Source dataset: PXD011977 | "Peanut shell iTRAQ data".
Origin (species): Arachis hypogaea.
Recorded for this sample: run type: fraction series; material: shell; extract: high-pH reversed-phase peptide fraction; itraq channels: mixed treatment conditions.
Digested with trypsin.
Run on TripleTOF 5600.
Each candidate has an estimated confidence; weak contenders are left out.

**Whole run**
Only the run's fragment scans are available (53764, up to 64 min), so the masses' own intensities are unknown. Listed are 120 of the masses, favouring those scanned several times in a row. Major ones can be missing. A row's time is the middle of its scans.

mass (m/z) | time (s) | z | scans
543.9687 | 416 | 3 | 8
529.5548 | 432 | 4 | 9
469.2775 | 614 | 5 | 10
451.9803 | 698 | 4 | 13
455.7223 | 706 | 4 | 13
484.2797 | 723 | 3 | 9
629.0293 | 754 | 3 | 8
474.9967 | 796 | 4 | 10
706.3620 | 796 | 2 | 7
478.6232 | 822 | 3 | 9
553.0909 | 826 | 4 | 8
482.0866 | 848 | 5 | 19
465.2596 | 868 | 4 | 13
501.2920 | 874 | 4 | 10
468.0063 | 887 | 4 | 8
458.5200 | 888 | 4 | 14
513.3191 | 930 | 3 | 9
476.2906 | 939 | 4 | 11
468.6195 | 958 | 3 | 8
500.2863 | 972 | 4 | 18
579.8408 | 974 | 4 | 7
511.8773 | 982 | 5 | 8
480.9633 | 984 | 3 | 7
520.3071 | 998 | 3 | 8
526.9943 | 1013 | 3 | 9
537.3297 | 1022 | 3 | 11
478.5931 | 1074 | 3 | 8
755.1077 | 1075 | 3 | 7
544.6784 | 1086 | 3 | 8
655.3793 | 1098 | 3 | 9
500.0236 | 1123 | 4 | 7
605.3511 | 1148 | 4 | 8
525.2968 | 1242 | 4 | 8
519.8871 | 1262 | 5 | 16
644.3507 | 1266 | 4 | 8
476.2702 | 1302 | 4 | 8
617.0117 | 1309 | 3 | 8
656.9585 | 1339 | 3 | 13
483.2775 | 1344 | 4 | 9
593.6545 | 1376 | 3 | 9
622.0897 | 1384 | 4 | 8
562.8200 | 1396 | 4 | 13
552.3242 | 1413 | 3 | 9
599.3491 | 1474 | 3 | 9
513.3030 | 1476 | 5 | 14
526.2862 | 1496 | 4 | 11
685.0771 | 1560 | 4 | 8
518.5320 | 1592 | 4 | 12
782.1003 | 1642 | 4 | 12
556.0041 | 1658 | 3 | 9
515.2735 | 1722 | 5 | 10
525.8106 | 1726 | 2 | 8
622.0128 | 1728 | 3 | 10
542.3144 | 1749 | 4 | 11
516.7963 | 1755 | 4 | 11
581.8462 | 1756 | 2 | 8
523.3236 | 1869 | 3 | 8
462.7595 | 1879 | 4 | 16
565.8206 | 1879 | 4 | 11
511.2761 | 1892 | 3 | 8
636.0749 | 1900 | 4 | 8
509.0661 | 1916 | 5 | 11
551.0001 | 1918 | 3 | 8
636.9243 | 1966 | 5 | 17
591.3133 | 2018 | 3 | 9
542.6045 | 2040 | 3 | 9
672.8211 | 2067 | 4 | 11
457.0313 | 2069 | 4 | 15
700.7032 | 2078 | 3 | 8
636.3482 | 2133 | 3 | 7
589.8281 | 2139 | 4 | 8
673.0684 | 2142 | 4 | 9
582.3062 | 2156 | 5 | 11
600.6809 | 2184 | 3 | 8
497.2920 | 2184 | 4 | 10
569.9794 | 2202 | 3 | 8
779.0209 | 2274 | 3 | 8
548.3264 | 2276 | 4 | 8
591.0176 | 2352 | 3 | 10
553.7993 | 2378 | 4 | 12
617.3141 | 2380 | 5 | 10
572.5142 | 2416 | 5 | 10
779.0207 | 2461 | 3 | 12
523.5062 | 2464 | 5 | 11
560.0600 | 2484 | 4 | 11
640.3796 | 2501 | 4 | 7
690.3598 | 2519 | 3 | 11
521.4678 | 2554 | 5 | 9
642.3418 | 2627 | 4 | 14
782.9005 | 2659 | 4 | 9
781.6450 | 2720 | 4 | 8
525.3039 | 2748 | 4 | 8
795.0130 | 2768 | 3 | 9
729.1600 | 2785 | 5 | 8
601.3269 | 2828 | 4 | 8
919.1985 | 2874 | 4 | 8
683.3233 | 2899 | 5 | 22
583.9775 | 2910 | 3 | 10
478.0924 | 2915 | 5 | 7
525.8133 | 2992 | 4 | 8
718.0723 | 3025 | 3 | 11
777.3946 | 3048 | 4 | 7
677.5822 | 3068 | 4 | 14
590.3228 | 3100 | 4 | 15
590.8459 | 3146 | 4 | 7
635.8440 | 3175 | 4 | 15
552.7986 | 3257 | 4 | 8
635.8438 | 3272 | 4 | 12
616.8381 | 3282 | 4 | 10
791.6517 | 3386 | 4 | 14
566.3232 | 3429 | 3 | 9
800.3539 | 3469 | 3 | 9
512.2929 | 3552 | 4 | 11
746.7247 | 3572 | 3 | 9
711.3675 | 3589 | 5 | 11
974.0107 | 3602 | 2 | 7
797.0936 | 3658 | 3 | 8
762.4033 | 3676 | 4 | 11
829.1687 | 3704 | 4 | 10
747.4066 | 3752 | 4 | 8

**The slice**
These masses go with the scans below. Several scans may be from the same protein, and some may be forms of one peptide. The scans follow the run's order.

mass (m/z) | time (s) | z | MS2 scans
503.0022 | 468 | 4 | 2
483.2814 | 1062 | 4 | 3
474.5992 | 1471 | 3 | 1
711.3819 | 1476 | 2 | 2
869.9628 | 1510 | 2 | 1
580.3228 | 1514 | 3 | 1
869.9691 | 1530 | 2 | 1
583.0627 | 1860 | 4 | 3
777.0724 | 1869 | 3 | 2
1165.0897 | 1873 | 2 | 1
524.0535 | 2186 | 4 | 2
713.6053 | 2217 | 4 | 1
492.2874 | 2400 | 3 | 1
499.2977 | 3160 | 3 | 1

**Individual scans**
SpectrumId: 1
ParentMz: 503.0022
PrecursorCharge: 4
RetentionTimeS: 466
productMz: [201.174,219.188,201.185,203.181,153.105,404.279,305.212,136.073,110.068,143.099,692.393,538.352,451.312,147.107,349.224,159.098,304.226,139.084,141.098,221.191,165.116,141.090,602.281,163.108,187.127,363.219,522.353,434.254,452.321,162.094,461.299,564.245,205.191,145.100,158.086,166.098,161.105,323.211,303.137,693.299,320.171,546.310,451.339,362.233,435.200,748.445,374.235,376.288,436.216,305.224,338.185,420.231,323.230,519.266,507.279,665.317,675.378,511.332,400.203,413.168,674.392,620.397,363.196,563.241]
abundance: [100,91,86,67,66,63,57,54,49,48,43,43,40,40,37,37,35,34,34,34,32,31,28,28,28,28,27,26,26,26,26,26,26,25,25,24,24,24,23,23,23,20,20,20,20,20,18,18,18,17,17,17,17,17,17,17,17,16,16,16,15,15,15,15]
Leading candidate: none found

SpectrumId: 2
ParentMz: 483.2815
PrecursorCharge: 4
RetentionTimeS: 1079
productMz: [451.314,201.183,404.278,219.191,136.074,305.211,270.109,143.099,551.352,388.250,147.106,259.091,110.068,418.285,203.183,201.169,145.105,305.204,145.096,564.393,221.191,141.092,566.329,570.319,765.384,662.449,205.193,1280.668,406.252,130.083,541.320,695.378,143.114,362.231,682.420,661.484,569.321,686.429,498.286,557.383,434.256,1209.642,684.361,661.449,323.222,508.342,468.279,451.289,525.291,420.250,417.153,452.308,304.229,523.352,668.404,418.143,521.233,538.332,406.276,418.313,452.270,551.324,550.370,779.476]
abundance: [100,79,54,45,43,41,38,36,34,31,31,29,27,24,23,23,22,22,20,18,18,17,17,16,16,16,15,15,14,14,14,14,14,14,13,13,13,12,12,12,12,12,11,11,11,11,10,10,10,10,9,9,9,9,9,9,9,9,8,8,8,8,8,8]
Leading candidate: [+304.2054]-VFVAVDTDRDGK[+304.2054]
Confidence: very strong, 99%
Ion assignments: 305.211 (tag ion); 404.278 (b1+); 451.314 (y1+); 508.342 (y2+); 523.352 (a2+); 551.352 (b2+); 779.476 (y4+); 1209.642 (y8+); 1280.668 (y9+)

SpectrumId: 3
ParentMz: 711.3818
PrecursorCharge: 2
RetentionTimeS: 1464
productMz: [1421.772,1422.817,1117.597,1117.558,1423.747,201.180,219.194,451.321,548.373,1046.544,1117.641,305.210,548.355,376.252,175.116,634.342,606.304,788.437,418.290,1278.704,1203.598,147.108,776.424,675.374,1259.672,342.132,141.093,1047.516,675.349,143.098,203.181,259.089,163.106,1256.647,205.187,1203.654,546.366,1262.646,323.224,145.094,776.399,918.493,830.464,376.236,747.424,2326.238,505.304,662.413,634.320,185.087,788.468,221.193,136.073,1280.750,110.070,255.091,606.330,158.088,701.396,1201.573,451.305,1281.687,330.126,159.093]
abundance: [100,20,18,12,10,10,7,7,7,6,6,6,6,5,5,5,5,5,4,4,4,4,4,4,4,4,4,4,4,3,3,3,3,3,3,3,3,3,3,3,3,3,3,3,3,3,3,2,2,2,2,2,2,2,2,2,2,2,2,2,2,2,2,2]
Leading candidate: [+304.2054]-AEEIMGQAIR
Confidence: strong, 90%
Ion assignments: 175.116 (y1+); 376.252 (b1+); 505.304 (b2+); 606.330 (a3+); 634.342 (b3+); 675.349 (y6+); 747.424 (b4+); 788.437 (y7+); 1046.544 (y9+); 1117.558 (b8-NH3+)

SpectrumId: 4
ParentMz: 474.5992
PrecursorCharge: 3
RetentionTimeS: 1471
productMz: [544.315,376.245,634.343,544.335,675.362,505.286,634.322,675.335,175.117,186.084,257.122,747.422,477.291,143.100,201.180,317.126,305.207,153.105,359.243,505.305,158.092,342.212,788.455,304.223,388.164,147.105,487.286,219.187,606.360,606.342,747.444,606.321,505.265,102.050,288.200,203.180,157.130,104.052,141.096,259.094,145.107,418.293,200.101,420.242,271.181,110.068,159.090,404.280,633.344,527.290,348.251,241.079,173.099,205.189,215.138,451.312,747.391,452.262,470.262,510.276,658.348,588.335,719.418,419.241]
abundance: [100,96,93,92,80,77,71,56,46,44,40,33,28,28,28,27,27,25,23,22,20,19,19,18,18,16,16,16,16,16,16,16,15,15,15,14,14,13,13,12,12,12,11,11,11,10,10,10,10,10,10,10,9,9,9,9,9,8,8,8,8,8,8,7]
Same neutral mass as scan 3, in a different charge state and at about the same time. Shared peaks include scan 3's b1+, b3+, b4+, y1+, y6+ and y7+.
Leading candidate: [+304.2054]-AEEIMGQAIR
Confidence: very strong, 99%
Ion assignments: 104.052 (immonium M); 158.092 (y1-NH3+); 175.117 (y1+); 200.101 (int(QA)); 257.122 (int(GQA)); 259.094 (int(EE)); 271.181 (y2-NH3+); 288.200 (y2+); 317.126 (int(MGQ)); 342.212 (y3-NH3+); 348.251 (a1+); 359.243 (y3+); 376.245 (b1+); 388.164 (int(MGQA)); 477.291 (a2+); 487.286 (b2-H2O+); 505.286 (b2+); 527.290 (y5-NH3+); 544.315 (y5+); 606.342 (a3+); 634.343 (b3+); 675.362 (y6+); 719.418 (a4+); 747.422 (b4+); 788.455 (y7+)

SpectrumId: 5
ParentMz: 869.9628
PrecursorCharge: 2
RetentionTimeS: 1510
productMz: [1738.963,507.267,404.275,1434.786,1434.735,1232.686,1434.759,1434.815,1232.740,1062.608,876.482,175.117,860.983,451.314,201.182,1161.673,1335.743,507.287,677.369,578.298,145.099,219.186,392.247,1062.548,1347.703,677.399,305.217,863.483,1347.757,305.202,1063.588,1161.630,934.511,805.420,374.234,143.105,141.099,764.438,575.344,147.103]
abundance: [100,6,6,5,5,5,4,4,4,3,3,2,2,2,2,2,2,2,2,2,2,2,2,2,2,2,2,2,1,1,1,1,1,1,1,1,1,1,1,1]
Leading candidate: [+304.2054]-SDAVSVAETSSILR
Confidence: very strong, 99%
Ion assignments: 175.117 (y1+); 392.247 (b1+); 507.267 (b2+); 575.344 (y5+); 578.298 (b3+); 677.369 (b4+); 805.420 (y7+); 860.983 (p-H2O++); 863.483 (b6+); 876.482 (y8+); 934.511 (b7+); 1161.630 (y11+); 1232.686 (y12+); 1347.703 (y13+)

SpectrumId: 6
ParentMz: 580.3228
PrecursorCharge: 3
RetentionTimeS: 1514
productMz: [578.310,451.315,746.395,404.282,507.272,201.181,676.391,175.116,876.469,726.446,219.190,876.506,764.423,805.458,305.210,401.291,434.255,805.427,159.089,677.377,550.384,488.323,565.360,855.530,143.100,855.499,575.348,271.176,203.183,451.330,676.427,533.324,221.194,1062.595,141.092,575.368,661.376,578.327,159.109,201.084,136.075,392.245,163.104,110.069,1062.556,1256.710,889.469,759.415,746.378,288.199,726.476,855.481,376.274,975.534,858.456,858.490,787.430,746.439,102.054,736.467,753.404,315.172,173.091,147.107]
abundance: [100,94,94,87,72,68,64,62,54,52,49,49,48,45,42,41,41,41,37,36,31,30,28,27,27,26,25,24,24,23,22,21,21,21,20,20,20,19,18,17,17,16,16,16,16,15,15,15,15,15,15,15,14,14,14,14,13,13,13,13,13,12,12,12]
Same neutral mass as scan 5, at another charge and at about the same time. Recurring here: that scan's b1+, b2+, b3+, b4+, y1+, y5+, y7+ and y8+.
Leading candidate: [+304.2054]-SDAVSVAETSSILR
Confidence: very strong, 99%
Ion assignments: 102.054 (immonium E); 175.116 (y1+); 271.176 (y2-NH3+); 288.199 (y2+); 305.210 (tag ion); 392.245 (b1+); 401.291 (y3+); 488.323 (y4+); 507.272 (b2+); 575.348 (y5+); 578.310 (b3+); 676.391 (y6+); 677.377 (b4+); 746.395 (b5-H2O+); 764.423 (b5+); 787.430 (y7-H2O+); 805.427 (y7+); 858.456 (y8-H2O+); 876.469 (y8+); 975.534 (y9+); 1062.595 (y10+)

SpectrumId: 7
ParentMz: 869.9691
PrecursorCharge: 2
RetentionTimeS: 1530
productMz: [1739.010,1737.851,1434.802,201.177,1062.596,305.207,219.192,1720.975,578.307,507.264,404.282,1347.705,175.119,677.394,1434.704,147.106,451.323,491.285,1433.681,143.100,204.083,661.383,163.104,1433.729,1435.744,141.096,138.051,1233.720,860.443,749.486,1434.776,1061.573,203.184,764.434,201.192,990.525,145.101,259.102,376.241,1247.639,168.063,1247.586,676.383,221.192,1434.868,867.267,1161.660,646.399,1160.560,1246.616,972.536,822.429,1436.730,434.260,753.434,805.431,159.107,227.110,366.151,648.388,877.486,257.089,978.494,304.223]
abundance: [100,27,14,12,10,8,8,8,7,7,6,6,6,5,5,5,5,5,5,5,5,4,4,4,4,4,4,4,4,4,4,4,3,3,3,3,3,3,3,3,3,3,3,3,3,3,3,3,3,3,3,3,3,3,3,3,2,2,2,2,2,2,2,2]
Same precursor as scan 5 and at about the same time. The peaks in common include scan 5's b2+, b3+, y1+, y7+ and y13+.
Leading candidate: [+304.2054]-SDAVSVAETSSILR
Confidence: strong, 90%
Ion assignments: 175.119 (y1+); 507.264 (b2+); 578.307 (b3+); 805.431 (y7+); 1062.596 (y10+); 1161.660 (y11+); 1347.705 (y13+); 1433.729 (b12-H2O+)

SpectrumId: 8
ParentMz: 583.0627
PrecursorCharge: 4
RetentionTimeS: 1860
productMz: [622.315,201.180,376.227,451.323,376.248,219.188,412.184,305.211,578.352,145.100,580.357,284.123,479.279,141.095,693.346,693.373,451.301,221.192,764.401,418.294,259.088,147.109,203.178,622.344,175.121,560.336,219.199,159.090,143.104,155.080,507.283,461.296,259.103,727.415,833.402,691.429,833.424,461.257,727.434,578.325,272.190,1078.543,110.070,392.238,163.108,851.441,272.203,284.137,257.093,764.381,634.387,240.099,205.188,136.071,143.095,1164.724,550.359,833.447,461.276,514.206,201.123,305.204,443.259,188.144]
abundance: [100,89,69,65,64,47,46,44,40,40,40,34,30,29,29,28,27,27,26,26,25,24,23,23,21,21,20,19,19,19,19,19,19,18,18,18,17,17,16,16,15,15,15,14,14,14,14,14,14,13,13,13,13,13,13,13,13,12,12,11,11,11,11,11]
Leading candidate: [+304.2054]-AMDAASINPGEQIFEK[+304.2054]
Confidence: very strong, 99%
Ion assignments: 284.123 (int(PGE)); 305.211 (tag ion); 376.248 (b1+); 451.323 (y1+); 507.283 (b2+); 580.357 (y2+); 622.315 (b3+); 693.346 (b4+); 727.434 (y3+); 764.401 (b5+); 833.424 (b6-H2O+); 1078.543 (b8+)

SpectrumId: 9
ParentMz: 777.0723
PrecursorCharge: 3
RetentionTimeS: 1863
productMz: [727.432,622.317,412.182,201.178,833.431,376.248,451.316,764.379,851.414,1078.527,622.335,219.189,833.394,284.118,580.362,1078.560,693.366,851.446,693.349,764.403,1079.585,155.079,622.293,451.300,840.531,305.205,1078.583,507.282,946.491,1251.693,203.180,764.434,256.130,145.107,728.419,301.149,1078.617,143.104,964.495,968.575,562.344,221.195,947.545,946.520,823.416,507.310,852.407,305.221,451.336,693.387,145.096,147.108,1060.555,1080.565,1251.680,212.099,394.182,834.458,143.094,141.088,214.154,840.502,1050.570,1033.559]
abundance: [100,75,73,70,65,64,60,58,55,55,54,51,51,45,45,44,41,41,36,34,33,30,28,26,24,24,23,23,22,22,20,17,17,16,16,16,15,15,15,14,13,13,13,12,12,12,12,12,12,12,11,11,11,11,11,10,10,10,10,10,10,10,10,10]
The same neutral mass as scan 8, in a different charge state and at about the same time. Recurring here: that scan's b2+, b3+, b4+, b5+, b8+, y1+, y2+ and y3+.
Leading candidate: [+304.2054]-AMDAASINPGEQIFEK[+304.2054]
Confidence: very strong, 99%
Ion assignments: 376.248 (b1+); 412.182 (int(PGEQ)); 451.316 (y1+); 507.282 (b2+); 562.344 (y2-H2O+); 580.362 (y2+); 622.317 (b3+); 693.349 (b4+); 727.432 (y3+); 764.403 (b5+); 840.502 (y4+); 851.414 (b6+); 946.491 (b7-H2O+); 964.495 (b7+); 968.575 (y5+); 1060.555 (b8-H2O+); 1078.560 (b8+); 1079.585 (y6-H2O+); 1251.693 (y8+)

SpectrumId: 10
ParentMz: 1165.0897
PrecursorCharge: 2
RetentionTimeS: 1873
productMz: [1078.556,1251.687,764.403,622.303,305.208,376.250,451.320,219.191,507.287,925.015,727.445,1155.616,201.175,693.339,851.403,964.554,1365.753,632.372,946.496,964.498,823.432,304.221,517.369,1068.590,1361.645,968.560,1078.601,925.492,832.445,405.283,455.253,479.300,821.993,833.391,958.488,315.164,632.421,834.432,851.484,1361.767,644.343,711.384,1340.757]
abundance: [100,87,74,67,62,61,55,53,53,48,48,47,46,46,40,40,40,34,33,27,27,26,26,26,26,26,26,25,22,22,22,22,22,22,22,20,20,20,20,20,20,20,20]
Same neutral mass as scan 9, in a different charge state and at about the same time. Shared peaks include scan 9's b1+, b2+, b5+, b7+, b8+, y1+, y5+ and y8+.
Leading candidate: [+304.2054]-AMDAASINPGEQIFEK[+304.2054]
Confidence: strong, 90%
Ion assignments: 315.164 (int(SIN)); 376.250 (b1+); 451.320 (y1+); 479.300 (a2+); 507.287 (b2+); 764.403 (b5+); 946.496 (b7-H2O+); 964.498 (b7+); 968.560 (y5+); 1078.556 (b8+); 1251.687 (y8+); 1361.645 (b11+); 1365.753 (y9+)

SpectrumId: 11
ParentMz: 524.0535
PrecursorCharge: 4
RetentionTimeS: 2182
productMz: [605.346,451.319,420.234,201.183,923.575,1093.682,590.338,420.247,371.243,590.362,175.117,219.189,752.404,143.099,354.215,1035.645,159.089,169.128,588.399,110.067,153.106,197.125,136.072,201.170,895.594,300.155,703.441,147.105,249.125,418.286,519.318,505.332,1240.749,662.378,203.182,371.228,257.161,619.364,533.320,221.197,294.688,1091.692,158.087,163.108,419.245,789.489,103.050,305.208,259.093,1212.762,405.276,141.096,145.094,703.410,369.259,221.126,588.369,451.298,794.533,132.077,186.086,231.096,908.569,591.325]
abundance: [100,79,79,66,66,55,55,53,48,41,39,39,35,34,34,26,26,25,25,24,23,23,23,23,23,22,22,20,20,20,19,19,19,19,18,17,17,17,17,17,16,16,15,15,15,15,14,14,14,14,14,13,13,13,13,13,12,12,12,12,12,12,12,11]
Leading candidate: [+304.2054]-K[+304.2054]GEIGFTFSFPVR
Confidence: very strong, 99%
Ion assignments: 175.117 (y1+); 257.161 (y2-NH3+); 300.155 (int(GEI)); 354.215 (y3-NH3+); 369.259 (b1++); 371.243 (y3+); 605.346 (y5+); 752.404 (y6+); 794.533 (b2+); 923.575 (b3+); 1093.682 (b5+); 1240.749 (b6+)

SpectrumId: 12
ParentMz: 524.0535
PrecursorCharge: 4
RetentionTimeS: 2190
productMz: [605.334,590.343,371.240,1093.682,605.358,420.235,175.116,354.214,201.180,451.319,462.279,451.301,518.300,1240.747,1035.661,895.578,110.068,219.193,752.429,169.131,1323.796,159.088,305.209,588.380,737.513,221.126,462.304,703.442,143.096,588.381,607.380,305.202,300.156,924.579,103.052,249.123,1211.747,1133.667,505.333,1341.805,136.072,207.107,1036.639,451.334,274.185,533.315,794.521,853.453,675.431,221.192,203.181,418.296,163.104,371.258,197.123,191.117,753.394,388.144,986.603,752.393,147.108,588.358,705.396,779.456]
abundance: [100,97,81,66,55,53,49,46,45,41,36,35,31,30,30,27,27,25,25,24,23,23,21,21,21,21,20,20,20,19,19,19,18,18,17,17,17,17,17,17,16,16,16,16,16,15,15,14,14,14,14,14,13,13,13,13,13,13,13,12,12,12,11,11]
Same precursor as scan 11 and at about the same time. Shared peaks include scan 11's b2+, b5+, b6+, y1+, y3+ and y5+.
Leading candidate: [+304.2054]-K[+304.2054]GEIGFTFSFPVR
Confidence: very strong, 99%
Ion assignments: 175.116 (y1+); 274.185 (y2+); 300.156 (int(GEI)); 305.209 (tag ion); 354.214 (y3-NH3+); 371.240 (y3+); 518.300 (y4+); 605.334 (y5+); 737.513 (b1+); 779.456 (b9-H2O++); 794.521 (b2+); 853.453 (y7+); 895.578 (a3+); 1093.682 (b5+); 1240.747 (b6+); 1323.796 (b7-H2O+); 1341.805 (b7+)

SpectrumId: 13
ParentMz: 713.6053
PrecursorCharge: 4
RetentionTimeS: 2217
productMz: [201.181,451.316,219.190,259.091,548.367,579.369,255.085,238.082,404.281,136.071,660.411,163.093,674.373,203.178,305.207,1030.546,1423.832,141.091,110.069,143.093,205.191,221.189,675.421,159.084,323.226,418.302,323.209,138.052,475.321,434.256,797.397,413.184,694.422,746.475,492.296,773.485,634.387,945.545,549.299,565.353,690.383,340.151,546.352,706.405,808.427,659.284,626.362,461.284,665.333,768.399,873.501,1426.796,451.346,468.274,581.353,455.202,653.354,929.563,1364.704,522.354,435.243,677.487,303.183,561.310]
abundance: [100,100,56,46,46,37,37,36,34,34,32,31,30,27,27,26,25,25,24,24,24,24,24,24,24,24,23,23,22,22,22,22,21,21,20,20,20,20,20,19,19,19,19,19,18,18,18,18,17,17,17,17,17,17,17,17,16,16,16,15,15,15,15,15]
Leading candidate: no peptide assigned

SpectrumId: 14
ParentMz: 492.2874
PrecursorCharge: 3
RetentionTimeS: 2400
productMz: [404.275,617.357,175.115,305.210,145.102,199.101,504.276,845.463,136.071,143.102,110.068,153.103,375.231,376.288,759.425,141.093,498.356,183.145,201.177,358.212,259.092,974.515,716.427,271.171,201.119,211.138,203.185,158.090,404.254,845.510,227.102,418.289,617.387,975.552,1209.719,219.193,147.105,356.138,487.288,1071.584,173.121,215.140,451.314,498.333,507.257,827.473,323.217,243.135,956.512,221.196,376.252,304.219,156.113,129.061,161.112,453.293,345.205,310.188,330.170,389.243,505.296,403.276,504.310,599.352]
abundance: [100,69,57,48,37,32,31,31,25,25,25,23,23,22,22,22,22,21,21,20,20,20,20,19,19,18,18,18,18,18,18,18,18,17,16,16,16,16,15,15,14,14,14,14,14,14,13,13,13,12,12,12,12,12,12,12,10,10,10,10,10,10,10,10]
Leading candidate: [+304.2054]-VPEEVLESIR
Confidence: very strong, 99%
Ion assignments: 158.090 (y1-NH3+); 305.210 (tag ion); 358.212 (y3-NH3+); 375.231 (y3+); 376.288 (a1+); 404.275 (b1+); 504.276 (y4+); 599.352 (y5-H2O+); 617.357 (y5+); 716.427 (y6+); 759.425 (b4+); 827.473 (y7-H2O+); 845.463 (y7+); 956.512 (y8-H2O+); 974.515 (y8+); 1071.584 (y9+)

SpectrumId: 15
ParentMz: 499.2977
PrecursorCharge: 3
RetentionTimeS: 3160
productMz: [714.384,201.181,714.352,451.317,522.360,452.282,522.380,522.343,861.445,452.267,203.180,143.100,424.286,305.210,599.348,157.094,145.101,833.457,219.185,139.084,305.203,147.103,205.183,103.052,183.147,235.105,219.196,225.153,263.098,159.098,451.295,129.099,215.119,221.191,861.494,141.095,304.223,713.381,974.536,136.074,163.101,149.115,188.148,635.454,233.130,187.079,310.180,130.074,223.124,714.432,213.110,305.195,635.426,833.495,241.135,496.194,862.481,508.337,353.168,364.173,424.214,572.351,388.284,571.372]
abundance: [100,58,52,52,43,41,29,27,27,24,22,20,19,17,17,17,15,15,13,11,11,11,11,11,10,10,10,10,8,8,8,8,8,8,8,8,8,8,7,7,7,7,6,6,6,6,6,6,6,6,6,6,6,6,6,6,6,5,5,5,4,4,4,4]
Leading candidate: [+304.2054]-FFDFLAK[+304.2054]
Confidence: very strong, 99%
Ion assignments: 305.210 (tag ion); 424.286 (a1+); 451.317 (y1+); 452.282 (b1+); 522.360 (y2+); 599.348 (b2+); 714.384 (b3+); 833.457 (a4+); 861.445 (b4+); 974.536 (b5+)

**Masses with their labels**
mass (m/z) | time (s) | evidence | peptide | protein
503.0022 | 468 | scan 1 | not assigned | -
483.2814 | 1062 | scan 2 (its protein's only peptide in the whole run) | [+304.2054]-VFVAVDTDRDGK[+304.2054] | Uncharacterized protein (A0A444YG39) (rests on one peptide)
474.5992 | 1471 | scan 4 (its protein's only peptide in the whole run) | [+304.2054]-AEEIMGQAIR | Probable voltage-gated potassium channel subunit beta (A0A445AHB6) (rests on one peptide)
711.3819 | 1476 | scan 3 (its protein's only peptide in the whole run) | [+304.2054]-AEEIMGQAIR | Probable voltage-gated potassium channel subunit beta (A0A445AHB6) (rests on one peptide)
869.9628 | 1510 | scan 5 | [+304.2054]-SDAVSVAETSSILR | Phosphotransferase (A0A444YG84)
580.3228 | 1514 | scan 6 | [+304.2054]-SDAVSVAETSSILR | Phosphotransferase (A0A444YG84)
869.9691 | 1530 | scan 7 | [+304.2054]-SDAVSVAETSSILR | Phosphotransferase (A0A444YG84)
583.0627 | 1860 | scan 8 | [+304.2054]-AMDAASINPGEQIFEK[+304.2054] | Phosphotransferase (A0A444YG84)
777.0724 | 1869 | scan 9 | [+304.2054]-AMDAASINPGEQIFEK[+304.2054] | Phosphotransferase (A0A444YG84)
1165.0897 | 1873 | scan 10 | [+304.2054]-AMDAASINPGEQIFEK[+304.2054] | Phosphotransferase (A0A444YG84)
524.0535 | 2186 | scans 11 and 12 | [+304.2054]-K[+304.2054]GEIGFTFSFPVR | Phosphotransferase (A0A444YG84)
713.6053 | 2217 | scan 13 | not assigned | -
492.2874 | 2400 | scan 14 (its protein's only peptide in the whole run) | [+304.2054]-VPEEVLESIR | Isopropylmalate dehydrogenase-like domain-containing protein (A0A444YFZ8) (rests on one peptide)
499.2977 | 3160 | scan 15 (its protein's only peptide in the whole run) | [+304.2054]-FFDFLAK[+304.2054] | Bet v I/Major latex protein domain-containing protein (A0A445BZB2) (rests on one peptide)

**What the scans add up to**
- Scans 5, 6, 7, 8, 9, 10, 11 and 12: 3 peptides of Phosphotransferase (Ahy_B06g079825, A0A444YG84). These scans cover residues 31-44, 169-181 and 300-315 of its 608 residues.